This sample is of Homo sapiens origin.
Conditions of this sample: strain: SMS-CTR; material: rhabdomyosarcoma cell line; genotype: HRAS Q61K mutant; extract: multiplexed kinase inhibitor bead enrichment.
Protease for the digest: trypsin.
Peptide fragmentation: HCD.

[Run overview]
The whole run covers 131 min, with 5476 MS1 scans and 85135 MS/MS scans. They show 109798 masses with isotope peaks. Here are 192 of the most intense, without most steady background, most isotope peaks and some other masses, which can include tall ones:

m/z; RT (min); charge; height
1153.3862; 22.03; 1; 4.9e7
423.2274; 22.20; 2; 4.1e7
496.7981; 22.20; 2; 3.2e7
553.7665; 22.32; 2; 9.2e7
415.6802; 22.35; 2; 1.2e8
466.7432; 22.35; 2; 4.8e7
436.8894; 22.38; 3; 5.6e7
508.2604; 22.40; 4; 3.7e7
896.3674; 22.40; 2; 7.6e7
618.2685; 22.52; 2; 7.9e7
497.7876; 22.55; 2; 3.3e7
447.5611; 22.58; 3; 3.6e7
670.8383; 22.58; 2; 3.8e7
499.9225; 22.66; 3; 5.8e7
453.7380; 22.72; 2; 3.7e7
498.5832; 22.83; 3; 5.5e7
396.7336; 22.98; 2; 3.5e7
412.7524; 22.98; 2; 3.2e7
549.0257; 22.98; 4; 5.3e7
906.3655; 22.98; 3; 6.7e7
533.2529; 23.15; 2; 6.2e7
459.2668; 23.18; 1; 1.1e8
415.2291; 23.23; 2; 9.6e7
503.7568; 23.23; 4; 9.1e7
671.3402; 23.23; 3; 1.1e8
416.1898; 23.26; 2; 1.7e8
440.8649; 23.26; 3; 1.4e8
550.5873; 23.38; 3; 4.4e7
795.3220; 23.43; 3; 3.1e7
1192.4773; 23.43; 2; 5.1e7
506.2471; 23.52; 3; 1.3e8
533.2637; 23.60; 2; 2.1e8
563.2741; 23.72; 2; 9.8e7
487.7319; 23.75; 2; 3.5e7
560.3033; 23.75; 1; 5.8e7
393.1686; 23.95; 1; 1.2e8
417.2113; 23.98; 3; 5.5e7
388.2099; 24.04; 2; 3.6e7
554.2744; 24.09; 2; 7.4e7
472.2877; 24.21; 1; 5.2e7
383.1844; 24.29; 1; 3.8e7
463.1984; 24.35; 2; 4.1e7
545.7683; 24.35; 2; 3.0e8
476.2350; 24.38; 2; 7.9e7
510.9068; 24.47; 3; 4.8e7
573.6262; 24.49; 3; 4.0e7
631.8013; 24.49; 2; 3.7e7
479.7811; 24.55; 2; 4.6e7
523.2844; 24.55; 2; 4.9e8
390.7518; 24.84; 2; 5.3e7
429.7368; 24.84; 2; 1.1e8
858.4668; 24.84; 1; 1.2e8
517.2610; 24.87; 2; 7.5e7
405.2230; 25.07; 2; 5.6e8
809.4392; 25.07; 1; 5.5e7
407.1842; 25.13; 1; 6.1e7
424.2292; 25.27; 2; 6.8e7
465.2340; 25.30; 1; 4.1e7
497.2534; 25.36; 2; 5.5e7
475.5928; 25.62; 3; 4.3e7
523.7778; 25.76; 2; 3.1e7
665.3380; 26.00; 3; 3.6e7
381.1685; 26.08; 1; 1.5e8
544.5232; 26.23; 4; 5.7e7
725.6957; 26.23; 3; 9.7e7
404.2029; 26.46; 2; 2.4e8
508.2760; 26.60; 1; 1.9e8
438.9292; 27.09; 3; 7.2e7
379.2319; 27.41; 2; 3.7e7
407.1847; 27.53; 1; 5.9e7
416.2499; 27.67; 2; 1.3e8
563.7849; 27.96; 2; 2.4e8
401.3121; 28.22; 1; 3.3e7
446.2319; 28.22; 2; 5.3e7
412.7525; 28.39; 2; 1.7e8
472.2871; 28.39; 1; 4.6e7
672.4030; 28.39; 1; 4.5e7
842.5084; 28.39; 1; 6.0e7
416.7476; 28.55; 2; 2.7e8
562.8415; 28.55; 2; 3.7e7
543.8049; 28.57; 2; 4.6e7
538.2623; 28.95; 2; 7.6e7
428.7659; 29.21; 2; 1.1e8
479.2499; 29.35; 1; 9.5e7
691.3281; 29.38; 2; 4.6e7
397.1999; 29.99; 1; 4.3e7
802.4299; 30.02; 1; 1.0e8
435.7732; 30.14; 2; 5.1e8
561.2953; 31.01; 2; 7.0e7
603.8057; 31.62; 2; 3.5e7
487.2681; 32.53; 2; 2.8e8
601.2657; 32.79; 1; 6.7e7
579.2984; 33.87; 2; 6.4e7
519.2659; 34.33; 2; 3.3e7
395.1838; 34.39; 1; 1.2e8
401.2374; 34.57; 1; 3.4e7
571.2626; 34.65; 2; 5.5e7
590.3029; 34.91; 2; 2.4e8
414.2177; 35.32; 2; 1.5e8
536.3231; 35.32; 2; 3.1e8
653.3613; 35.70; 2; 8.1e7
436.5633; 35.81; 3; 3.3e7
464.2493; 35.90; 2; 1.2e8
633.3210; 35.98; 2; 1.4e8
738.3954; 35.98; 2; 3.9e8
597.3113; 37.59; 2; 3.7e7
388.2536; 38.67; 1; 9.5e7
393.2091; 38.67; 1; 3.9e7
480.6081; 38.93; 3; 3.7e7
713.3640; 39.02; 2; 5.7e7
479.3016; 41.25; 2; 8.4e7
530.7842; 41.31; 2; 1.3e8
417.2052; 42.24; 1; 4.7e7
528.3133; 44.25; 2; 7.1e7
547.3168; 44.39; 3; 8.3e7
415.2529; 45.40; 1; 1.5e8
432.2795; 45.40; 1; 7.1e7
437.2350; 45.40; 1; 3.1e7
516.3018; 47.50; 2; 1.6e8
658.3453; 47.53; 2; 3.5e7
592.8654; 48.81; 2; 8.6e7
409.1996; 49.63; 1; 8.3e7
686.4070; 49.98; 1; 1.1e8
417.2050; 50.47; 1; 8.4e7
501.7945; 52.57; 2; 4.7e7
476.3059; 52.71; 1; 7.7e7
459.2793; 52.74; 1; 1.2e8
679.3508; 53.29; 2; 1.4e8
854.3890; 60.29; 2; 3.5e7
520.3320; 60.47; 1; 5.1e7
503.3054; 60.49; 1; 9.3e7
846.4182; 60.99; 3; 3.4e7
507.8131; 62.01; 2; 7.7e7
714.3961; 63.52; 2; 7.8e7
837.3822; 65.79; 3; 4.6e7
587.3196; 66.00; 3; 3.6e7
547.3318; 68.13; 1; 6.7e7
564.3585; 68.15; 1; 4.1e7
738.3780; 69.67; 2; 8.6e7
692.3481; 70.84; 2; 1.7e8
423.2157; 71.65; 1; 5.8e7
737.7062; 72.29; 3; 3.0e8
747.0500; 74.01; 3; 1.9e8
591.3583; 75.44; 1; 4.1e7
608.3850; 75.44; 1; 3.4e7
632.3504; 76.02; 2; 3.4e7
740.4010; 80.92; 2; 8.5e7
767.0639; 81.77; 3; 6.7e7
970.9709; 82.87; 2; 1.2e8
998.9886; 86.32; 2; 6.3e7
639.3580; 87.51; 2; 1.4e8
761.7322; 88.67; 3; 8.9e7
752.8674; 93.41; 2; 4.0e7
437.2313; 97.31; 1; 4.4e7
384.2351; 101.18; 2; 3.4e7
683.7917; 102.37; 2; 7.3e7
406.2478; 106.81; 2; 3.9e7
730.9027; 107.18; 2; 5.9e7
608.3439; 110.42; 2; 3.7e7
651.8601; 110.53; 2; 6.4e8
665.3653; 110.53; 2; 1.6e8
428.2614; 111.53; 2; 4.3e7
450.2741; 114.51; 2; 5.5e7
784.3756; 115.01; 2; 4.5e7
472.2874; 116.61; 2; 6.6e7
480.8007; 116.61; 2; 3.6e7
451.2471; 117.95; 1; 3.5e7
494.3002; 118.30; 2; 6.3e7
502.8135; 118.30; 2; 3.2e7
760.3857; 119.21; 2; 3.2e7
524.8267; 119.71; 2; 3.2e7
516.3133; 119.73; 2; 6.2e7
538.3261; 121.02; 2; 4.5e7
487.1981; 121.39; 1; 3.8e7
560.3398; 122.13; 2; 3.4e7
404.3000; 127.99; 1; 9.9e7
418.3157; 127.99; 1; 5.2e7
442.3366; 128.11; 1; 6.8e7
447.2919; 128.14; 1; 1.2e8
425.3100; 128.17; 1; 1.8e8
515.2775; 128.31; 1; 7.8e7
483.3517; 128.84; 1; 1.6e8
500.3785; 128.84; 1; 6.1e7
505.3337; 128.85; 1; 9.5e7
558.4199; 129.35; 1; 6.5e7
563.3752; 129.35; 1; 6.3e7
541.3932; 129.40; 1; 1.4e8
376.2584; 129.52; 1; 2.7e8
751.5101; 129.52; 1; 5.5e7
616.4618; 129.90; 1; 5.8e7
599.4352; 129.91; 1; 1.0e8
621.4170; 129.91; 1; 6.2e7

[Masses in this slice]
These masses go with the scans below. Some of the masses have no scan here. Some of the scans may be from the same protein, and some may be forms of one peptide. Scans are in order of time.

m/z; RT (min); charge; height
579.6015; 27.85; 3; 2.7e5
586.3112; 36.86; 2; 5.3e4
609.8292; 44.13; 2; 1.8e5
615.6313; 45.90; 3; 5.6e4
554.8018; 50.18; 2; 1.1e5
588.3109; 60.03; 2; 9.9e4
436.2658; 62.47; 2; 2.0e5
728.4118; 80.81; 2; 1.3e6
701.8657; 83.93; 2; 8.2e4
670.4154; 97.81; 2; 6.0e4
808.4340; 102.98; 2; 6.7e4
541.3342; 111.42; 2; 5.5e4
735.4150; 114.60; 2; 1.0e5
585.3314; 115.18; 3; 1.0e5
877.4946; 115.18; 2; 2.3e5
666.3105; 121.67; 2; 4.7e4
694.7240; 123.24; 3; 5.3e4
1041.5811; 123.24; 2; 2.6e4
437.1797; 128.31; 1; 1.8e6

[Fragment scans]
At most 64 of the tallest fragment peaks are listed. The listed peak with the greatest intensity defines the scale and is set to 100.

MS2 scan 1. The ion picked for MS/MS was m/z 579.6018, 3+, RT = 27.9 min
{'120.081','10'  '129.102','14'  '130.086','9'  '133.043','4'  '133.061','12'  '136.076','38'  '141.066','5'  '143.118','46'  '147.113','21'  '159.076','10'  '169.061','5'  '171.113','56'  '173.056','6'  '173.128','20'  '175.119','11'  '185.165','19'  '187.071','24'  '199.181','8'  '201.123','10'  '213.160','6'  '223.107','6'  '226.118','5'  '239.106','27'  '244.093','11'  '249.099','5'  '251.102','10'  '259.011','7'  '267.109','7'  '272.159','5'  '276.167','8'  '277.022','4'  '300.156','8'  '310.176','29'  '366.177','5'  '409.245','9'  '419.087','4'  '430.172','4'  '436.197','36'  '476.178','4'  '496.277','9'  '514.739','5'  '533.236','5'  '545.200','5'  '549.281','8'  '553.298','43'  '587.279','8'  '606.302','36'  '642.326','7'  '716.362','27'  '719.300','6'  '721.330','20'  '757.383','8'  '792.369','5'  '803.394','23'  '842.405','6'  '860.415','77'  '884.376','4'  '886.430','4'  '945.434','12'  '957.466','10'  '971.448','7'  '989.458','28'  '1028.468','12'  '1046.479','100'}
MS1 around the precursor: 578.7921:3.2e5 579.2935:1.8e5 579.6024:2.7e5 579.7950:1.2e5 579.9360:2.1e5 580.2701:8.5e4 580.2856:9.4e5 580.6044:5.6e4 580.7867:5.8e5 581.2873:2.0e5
Candidate sequences:
#1 LVEHYTSDADGLC(cam)TR (firm, 99%)
Source protein: Tyrosine-protein kinase CSK (CSK, P41240)
Matched peaks: Y immonium (136.08), y3 (436.20), y5 (606.30), y6 (721.33), a2 (185.17), b8 (945.43), y1 (175.12), internal ADG (244.09), y4 (549.28), y2 (276.17), b5 (642.33), b2 (213.16), y7 (792.37), internal VEH (366.18), C(cam) immonium (133.04), internal EHY (430.17)

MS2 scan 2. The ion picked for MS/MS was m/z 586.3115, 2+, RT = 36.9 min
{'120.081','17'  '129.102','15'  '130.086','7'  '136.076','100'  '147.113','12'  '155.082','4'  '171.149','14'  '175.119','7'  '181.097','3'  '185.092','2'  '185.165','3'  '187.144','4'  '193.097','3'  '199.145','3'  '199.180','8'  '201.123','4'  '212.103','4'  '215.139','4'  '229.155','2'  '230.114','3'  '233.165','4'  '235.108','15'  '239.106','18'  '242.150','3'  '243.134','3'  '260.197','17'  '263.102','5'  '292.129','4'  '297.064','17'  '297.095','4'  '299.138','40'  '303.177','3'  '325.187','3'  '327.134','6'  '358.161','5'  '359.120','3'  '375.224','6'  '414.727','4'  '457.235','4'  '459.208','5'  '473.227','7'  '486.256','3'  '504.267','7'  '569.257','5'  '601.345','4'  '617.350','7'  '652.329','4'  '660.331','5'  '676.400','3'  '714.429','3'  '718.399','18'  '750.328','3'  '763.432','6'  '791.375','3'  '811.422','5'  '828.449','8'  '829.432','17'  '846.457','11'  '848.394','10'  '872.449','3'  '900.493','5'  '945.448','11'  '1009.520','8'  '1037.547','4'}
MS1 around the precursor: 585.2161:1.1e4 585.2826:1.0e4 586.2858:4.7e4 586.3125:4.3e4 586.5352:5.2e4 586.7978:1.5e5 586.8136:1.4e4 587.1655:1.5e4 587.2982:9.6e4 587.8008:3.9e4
Candidate sequences:
#1 ILPGMEVEQR (good, 90%)
Source protein: Midasin (MDN1, Q9NU22)
Matched peaks: y8 (945.45), y7 (848.39), a2 (199.18), y8++ (473.23), y1 (175.12), y5 (660.33), y2 (303.18), y6 (791.38)

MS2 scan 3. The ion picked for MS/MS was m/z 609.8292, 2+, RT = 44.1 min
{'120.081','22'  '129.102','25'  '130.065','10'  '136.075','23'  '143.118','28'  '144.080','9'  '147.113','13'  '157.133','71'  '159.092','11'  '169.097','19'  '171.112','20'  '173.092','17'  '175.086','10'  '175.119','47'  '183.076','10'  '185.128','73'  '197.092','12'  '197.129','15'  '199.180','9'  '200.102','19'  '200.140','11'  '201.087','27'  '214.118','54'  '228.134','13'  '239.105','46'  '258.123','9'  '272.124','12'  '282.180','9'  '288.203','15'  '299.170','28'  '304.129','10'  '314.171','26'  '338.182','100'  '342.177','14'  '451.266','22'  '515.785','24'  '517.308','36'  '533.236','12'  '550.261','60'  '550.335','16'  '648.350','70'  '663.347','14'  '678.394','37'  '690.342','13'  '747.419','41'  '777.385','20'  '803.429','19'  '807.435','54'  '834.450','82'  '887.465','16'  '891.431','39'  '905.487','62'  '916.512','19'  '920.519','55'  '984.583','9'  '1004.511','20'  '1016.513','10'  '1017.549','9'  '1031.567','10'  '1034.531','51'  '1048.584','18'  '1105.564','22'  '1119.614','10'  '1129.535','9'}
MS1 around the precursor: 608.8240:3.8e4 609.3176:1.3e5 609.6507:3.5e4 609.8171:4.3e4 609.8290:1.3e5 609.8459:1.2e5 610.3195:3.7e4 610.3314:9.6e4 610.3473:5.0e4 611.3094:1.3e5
Candidate sequences:
#1 LAEASVMTQLR (firm, 99%)
Source protein: Tyrosine-protein kinase CSK (CSK, P41240)
Matched peaks: y7 (834.45), b2 (185.13), a2 (157.13), y5 (648.35), y8 (905.49), y9 (1034.53), y1 (175.12), y6 (747.42), y4 (517.31), b3 (314.17), y10 (1105.56), y2 (288.20), internal AEA (272.12), y9-H2O (1016.51)

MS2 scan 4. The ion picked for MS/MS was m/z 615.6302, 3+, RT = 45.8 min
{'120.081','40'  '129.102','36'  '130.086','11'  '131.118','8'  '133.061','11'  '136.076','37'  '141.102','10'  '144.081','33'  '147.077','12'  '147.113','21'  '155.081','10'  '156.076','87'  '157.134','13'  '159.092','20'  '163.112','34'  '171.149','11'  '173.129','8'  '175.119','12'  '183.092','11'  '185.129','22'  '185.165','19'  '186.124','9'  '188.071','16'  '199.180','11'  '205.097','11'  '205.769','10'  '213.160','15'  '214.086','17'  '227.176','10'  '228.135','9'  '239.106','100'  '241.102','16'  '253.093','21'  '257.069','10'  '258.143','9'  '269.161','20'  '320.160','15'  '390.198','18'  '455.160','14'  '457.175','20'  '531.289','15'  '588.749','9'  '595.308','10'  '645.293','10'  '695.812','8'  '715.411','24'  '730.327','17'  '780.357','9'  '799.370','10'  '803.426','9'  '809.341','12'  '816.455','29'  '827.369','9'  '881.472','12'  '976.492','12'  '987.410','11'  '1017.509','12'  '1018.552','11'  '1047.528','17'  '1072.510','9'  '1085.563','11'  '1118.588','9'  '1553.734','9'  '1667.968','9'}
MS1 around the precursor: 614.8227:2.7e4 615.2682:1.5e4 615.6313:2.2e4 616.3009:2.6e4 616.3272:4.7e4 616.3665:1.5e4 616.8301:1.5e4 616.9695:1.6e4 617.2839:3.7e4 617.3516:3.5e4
Candidate sequences:
#1 HDEASSLSHPDLTSVIH (firm, 99%)
Source protein: Midasin (MDN1, Q9NU22)
Matched peaks: y1 (156.08), b2 (253.09), y2 (269.16), b14-H2O++ (730.33), y8 (881.47), b8-H2O (809.34), b12++ (645.29), b11++ (588.75), y4++ (228.14), b13++ (695.81)

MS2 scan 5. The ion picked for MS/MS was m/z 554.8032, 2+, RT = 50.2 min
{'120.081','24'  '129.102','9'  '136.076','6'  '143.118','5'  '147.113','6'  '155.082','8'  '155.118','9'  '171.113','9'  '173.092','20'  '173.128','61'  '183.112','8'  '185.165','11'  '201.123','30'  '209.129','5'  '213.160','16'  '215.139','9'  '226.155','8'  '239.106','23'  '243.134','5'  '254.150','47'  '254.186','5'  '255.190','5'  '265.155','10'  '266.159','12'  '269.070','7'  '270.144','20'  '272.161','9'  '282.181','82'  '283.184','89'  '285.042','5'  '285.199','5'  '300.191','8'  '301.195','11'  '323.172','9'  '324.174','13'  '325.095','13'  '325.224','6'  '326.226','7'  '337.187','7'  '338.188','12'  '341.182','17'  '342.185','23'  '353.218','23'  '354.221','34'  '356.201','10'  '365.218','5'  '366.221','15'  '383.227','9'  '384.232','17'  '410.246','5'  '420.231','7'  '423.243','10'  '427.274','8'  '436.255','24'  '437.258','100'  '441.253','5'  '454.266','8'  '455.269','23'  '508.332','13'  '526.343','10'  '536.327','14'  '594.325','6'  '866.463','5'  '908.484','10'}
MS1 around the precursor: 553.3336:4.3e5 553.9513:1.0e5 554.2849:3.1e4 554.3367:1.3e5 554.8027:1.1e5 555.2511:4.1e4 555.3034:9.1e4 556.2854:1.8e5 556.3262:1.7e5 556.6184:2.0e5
Candidate sequences:
#1 SLSGAVSNVFK (tentative, 45%)
Source protein: Midasin (MDN1, Q9NU22), if the peptide is right
Matched peaks: a2 (173.13), b2 (201.12), F immonium (120.08), b3-H2O (270.14), y6-H2O++ (338.19), y9 (908.48), y1-H2O (129.10), b2-H2O (183.11), y1 (147.11), y5 (594.33)

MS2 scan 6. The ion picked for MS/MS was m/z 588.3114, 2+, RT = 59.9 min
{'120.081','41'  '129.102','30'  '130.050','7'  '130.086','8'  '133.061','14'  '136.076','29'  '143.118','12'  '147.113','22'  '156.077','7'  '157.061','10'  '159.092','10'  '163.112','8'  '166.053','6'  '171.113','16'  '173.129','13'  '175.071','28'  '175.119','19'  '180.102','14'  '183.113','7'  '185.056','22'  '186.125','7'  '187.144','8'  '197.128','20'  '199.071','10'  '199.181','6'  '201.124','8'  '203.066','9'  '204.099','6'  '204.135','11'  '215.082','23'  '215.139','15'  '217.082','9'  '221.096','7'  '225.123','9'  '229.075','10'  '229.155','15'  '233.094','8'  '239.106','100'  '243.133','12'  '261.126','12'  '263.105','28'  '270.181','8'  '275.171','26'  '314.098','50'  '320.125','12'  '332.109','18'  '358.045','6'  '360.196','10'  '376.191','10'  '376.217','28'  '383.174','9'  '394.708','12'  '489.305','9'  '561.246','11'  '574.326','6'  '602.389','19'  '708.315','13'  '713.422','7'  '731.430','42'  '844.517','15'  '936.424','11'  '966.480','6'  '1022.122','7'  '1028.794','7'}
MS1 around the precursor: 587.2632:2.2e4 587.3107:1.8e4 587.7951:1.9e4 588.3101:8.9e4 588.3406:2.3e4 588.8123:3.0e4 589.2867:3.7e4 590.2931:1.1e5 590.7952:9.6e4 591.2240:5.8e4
Candidate sequences:
#1 DSEIELLTAGK (firm, 99%)
Source protein: Midasin (MDN1, Q9NU22)
Matched peaks: b3-H2O (314.10), y7 (731.43), y1-H2O (129.10), a2 (175.07), y4 (376.22), y3 (275.17), y1 (147.11), b2-H2O (185.06), y6 (602.39), b3 (332.11), y8 (844.52), y2 (204.14), y5 (489.31), b2 (203.07), y1-NH3 (130.09), y2-H2O (186.13), y7-H2O (713.42)

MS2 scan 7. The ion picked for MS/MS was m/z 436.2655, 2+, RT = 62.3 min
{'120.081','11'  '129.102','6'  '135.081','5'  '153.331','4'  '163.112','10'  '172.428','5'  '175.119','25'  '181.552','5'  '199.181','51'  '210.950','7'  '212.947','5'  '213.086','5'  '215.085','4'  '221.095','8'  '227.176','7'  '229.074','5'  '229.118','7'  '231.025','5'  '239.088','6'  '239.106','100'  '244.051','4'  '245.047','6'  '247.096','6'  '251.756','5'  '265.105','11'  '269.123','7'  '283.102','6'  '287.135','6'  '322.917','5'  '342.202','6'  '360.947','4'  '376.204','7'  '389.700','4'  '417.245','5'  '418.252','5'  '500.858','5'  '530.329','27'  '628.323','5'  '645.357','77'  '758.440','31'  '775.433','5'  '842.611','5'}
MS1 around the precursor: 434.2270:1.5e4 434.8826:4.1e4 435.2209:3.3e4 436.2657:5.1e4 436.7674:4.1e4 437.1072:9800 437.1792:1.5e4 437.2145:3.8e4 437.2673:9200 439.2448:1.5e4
Candidate sequences:
#1 LLDLLER (firm, 99%)
Source protein: Midasin (MDN1, Q9NU22)
Matched peaks: y5 (645.36), a2 (199.18), y6 (758.44), y4 (530.33), y1 (175.12), internal LD (229.12), b2 (227.18), y2-NH3 (287.14), b3 (342.20), y3 (417.25)

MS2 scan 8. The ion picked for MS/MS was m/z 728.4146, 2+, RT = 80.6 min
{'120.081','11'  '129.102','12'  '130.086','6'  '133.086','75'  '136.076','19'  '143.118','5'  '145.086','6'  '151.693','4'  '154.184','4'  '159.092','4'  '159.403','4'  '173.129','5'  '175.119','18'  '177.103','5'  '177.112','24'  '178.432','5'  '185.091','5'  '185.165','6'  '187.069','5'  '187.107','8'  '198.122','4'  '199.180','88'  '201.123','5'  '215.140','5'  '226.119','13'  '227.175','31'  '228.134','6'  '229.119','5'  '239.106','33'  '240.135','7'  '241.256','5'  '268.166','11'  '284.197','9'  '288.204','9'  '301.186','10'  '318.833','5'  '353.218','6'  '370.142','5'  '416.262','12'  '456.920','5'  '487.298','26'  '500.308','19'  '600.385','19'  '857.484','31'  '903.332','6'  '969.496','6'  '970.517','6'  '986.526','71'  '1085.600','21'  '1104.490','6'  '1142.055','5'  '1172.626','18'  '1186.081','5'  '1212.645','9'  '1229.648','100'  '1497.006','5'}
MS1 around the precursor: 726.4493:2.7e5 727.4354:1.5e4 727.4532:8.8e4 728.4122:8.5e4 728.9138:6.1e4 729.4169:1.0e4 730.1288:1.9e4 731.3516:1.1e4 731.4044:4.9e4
Candidate sequences:
#1 LIGSVEEQLAQLR (firm, 99%)
Source protein: Keratin, type I cytoskeletal 16 (KRT16, P08779) (or a close relative), a common contaminant
Matched peaks: y11 (1229.65), a2 (199.18), y8 (986.53), b2 (227.18), y7 (857.48), y4 (487.30), y9 (1085.60), y5 (600.39), y1 (175.12), y10 (1172.63), y3 (416.26), b3 (284.20), y2 (288.20), internal SV (187.11), b4-H2O (353.22), y8-NH3 (969.50), internal VE (229.12), internal VE-CO (201.12)

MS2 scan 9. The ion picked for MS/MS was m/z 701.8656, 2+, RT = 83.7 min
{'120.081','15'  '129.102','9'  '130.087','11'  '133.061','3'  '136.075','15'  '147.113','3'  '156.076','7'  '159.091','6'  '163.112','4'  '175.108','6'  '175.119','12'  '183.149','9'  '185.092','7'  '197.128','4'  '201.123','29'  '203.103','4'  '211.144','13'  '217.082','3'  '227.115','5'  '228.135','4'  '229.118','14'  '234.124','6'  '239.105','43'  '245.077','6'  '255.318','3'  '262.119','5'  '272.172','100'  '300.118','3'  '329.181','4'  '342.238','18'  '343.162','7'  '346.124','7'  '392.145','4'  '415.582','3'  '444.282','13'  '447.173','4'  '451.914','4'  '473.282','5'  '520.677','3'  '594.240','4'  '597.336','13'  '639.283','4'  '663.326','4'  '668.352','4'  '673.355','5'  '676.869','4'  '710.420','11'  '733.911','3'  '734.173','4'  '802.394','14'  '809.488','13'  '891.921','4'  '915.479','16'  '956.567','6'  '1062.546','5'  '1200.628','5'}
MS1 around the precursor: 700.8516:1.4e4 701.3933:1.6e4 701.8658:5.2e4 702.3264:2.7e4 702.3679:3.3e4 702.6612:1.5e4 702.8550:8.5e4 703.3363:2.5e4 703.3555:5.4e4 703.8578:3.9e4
Candidate sequences:
#1 TTDEFVIPLDPR (firm, 99%)
Source protein: Midasin (MDN1, Q9NU22)
Matched peaks: y2 (272.17), F immonium (120.08), y5 (597.34), y7 (809.49), y1 (175.12), y6 (710.42), b2-H2O (185.09), internal TDE (346.12), a2 (175.11), y10 (1200.63), internal DEF (392.15), b5 (594.24), b2 (203.10), b4 (447.17), b3-H2O (300.12)

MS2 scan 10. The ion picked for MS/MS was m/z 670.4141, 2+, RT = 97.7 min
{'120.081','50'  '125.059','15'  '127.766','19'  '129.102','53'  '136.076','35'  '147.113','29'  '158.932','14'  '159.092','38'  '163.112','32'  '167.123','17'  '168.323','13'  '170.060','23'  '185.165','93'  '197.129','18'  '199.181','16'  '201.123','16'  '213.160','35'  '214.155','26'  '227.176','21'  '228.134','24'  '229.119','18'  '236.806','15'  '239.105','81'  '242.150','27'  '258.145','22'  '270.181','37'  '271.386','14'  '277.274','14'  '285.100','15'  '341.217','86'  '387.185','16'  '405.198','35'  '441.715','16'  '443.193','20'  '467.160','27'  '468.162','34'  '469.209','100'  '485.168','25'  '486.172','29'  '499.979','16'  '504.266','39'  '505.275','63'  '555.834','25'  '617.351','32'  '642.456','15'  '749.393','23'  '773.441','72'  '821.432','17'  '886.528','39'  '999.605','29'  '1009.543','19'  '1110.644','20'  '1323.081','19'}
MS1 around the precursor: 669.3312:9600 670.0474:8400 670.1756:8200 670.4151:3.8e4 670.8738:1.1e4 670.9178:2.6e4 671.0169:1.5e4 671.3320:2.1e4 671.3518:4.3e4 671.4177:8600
Candidate sequences:
#1 LVQLLGVIVEEK (firm, 99%)
Source protein: Tyrosine-protein kinase CSK (CSK, P41240)
Matched peaks: a2 (185.17), b3 (341.22), y7 (773.44), y1-H2O (129.10), y8 (886.53), y4 (504.27), internal LGV (270.18), b2 (213.16), y3 (405.20), y5 (617.35), y1 (147.11), y9 (999.61), y2-H2O (258.15), y10-NH3 (1110.64), y3-H2O (387.19)

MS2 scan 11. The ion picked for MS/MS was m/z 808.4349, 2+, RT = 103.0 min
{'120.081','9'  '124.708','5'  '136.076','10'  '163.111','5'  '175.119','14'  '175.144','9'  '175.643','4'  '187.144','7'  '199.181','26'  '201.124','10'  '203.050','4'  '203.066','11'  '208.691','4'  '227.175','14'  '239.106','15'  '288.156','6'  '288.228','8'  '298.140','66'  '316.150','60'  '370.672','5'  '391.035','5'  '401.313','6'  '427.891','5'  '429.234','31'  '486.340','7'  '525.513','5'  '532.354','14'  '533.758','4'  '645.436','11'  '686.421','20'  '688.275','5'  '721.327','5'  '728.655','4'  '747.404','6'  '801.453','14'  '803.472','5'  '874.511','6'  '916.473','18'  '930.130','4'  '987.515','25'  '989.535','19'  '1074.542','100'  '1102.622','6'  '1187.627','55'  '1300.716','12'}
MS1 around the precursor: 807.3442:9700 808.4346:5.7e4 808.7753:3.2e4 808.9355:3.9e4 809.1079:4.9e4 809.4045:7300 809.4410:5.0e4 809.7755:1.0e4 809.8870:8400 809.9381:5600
Candidate sequences:
#1 DSLLISADDAEVVLR (firm, 99%)
Source protein: Midasin (MDN1, Q9NU22)
Matched peaks: y10 (1074.54), b3-H2O (298.14), b3 (316.15), y11 (1187.63), b4 (429.23), internal LL-CO (199.18), y9 (987.52), y6 (686.42), y8 (916.47), y7 (801.45), y1 (175.12), internal LL (227.18), y12 (1300.72), b2 (203.07), internal SL (201.12), y4 (486.34), a3 (288.16)

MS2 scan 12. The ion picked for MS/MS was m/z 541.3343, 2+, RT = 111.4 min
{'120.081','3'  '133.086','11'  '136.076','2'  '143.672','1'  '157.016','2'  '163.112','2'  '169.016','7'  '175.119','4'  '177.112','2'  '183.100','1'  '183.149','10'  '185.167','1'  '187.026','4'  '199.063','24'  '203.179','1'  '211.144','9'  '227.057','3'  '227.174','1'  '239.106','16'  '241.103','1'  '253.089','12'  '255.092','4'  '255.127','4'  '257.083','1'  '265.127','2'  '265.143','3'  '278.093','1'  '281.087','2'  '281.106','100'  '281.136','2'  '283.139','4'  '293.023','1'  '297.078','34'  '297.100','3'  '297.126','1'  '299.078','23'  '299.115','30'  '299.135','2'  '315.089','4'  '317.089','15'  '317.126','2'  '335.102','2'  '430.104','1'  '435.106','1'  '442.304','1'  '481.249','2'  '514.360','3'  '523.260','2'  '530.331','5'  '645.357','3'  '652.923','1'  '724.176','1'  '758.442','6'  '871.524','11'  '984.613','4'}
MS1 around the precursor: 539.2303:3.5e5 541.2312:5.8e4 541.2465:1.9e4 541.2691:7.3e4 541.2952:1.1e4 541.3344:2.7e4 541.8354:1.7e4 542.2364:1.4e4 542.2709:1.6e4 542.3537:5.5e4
Compared with scan 7, this peptide measures about 210.14 Da heavier. Shared peaks include that scan's y1, y4, y5 and y6.
Candidate sequences:
#1 PLLLDLLER (good, 90%)
Source protein: Midasin (MDN1, Q9NU22)
Matched peaks: y7 (871.52), a2 (183.15), b2 (211.14), y6 (758.44), y4 (530.33), y1 (175.12), y8 (984.61), y5 (645.36)

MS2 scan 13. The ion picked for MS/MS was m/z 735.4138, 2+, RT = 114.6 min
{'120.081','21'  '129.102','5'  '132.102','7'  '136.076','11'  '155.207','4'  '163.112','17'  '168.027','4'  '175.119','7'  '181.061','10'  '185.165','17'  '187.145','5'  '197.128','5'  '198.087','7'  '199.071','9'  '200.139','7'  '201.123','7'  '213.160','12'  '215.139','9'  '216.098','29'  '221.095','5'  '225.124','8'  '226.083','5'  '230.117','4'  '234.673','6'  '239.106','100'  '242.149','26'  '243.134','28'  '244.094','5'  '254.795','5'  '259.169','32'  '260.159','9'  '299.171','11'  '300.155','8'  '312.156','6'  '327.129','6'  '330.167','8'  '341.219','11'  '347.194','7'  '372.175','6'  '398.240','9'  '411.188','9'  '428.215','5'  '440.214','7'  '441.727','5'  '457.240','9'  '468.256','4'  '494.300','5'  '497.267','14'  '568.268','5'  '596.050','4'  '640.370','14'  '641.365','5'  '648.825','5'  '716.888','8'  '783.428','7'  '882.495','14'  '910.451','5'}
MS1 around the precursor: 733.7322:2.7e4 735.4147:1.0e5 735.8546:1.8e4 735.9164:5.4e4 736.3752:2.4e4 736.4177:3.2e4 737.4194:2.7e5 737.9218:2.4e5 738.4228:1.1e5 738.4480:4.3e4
Candidate sequences:
#1 VLQGLEIELQSQL (firm, 99%)
Source protein: Keratin, type I cytoskeletal 16 (KRT16, P08779) (or a close relative), a common contaminant
Matched peaks: y2-NH3 (243.13), y2-H2O (242.15), a2 (185.17), b8 (882.50), b6 (640.37), b2 (213.16), internal LQG (299.17), b3 (341.22), y2 (260.16), y4-H2O (457.24), b4 (398.24), y3-NH3 (330.17), internal GLE (300.16), y1 (132.10), y3 (347.19), internal EIE (372.18), b5-NH3 (494.30), internal QGLE (428.22)

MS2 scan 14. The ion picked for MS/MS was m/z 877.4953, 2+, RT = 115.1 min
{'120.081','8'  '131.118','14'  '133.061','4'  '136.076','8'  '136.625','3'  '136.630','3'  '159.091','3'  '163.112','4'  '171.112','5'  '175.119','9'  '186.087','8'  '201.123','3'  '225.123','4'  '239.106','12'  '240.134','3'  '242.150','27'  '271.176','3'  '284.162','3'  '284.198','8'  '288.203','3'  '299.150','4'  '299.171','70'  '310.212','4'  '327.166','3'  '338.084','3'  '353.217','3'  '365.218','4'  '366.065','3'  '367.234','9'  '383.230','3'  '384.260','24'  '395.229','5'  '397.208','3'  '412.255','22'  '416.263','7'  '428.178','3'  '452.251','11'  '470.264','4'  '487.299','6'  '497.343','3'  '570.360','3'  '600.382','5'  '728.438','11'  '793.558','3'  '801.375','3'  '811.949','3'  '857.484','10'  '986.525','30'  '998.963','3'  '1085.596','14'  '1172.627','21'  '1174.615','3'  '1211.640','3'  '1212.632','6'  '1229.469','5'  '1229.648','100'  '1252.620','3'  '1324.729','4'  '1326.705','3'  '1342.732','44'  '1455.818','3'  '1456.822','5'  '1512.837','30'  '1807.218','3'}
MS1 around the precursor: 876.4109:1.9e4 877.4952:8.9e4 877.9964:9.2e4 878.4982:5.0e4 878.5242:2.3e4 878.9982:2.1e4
Against scan 8, the neutral mass is about 298.16 Da heavier. Recurring here: scan 8's y3, y4, y5, y7, y8, y9, y10 and y11.
Candidate sequences:
#1 IQGLIGSVEEQLAQLR (firm, 99%)
Source protein: Keratin, type I cytoskeletal 16 (KRT16, P08779) (or a close relative), a common contaminant
Matched peaks: y11 (1229.65), b3 (299.17), y12 (1342.73), y14 (1512.84), y8 (986.53), b2 (242.15), a4 (384.26), b4 (412.26), y10 (1172.63), y9 (1085.60), y6 (728.44), y7 (857.48), y1 (175.12), internal QG (186.09), internal GLI (284.20), y3 (416.26), y4 (487.30), y11-NH3 (1212.63), y13 M+1 (1456.82), b4-NH3 (395.23), y5 (600.38), internal GL (171.11), b2-NH3 (225.12), y12-H2O (1324.73), a3 (271.18), y13 (1455.82), y11-H2O (1211.64), y2 (288.20), y15-H2O++ (811.95)

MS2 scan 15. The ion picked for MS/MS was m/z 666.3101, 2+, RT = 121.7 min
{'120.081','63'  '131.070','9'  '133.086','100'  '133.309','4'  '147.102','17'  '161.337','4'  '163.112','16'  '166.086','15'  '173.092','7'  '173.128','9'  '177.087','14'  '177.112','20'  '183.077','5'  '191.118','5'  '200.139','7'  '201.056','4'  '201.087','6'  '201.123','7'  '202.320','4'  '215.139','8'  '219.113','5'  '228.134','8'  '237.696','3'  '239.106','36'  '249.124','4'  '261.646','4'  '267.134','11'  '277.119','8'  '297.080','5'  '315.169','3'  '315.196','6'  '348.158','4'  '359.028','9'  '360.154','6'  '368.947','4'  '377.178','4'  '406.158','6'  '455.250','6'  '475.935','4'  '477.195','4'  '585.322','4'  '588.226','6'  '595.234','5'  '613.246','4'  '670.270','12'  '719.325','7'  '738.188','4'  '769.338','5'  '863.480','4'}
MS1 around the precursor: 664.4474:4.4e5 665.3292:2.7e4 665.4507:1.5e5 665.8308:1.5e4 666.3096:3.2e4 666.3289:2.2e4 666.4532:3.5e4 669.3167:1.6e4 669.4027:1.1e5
Candidate sequences:
#1 EAFEELFAQTF (firm, 99%)
Source protein: Midasin (MDN1, Q9NU22)
Matched peaks: F immonium (120.08), y1 (166.09), y2 (267.13), a2 (173.09), b6 (719.33), b2 (201.09), internal FEE (406.16), b5-H2O (588.23), b2-H2O (183.08), b4 (477.20), y2-H2O (249.12), b3 (348.16), y3-H2O (377.18)

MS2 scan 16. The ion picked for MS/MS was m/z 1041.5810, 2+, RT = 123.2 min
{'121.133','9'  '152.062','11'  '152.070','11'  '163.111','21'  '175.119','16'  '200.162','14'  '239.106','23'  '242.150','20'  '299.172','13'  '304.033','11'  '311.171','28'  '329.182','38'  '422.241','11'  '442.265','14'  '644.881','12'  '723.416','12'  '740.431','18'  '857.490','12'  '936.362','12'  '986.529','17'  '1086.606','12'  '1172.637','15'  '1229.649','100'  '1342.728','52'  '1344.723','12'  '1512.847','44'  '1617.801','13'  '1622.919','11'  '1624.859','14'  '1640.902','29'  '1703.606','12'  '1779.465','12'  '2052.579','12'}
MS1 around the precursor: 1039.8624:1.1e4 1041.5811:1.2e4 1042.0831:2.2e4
Compared with scan 14, this peptide measures about 328.17 Da heavier. The peaks in common include scan 14's y1, y7, y8, y10, y11, y12 and y14. Moved by the same mass: that scan's b4 to 740.43 (b7 here).
Candidate sequences:
#1 LSQIQGLIGSVEEQLAQLR (firm, 99%)
Source protein: Keratin, type I cytoskeletal 16 (KRT16, P08779) (or a close relative), a common contaminant
Matched peaks: y11 (1229.65), y12 (1342.73), y14 (1512.85), b3 (329.18), y15 (1640.90), b3-H2O (311.17), internal QI (242.15), b7 (740.43), y8 (986.53), y1 (175.12), y10 (1172.64), b4 (442.27), internal IQG (299.17), y7 (857.49)

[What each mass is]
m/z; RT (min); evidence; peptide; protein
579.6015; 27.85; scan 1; LVEHYTSDADGLC(cam)TR; CSK
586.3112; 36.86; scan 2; ILPGMEVEQR; MDN1
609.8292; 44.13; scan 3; LAEASVMTQLR; CSK
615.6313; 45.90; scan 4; HDEASSLSHPDLTSVIH; MDN1
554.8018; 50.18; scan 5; SLSGAVSNVFK (only a guess); MDN1, if the peptide is right
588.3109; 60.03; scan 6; DSEIELLTAGK; MDN1
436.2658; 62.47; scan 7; LLDLLER; MDN1
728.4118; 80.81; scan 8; LIGSVEEQLAQLR; KRT16 (or a close relative), a contaminant
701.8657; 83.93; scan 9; TTDEFVIPLDPR; MDN1
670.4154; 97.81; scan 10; LVQLLGVIVEEK; CSK
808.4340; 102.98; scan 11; DSLLISADDAEVVLR; MDN1
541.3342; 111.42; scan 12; PLLLDLLER; MDN1
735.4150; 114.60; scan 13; VLQGLEIELQSQL; KRT16 (or a close relative), a contaminant
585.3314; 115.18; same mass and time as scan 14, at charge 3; IQGLIGSVEEQLAQLR; KRT16 (or a close relative), a contaminant
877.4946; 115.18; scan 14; IQGLIGSVEEQLAQLR; KRT16 (or a close relative), a contaminant
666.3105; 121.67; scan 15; EAFEELFAQTF; MDN1
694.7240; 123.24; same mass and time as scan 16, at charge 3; LSQIQGLIGSVEEQLAQLR; KRT16 (or a close relative), a contaminant
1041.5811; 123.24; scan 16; LSQIQGLIGSVEEQLAQLR; KRT16 (or a close relative), a contaminant
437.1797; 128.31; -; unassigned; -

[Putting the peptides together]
- Scans 1, 3 and 10: 3 peptides of Tyrosine-protein kinase CSK (CSK, P41240). These scans cover residues 152-166, 234-244 and 248-259 of its 450 residues.
- Scans 2, 4, 6, 7, 9, 11, 12 and 15: 8 peptides of Midasin (MDN1, Q9NU22). These scans cover residues 67-75, 730-740, 1503-1513, 2131-2145, 2587-2598, 2907-2923 and 4444-4453 of its 5596 residues. Scan 5 may belong here too.
- Scans 8, 13, 14 and 16: 4 peptides of Keratin, type I cytoskeletal 16 (KRT16, P08779), a common contaminant. These scans cover residues 339-351 and 372-390 of its 473 residues. 3 of the peptides could also come from a close relative.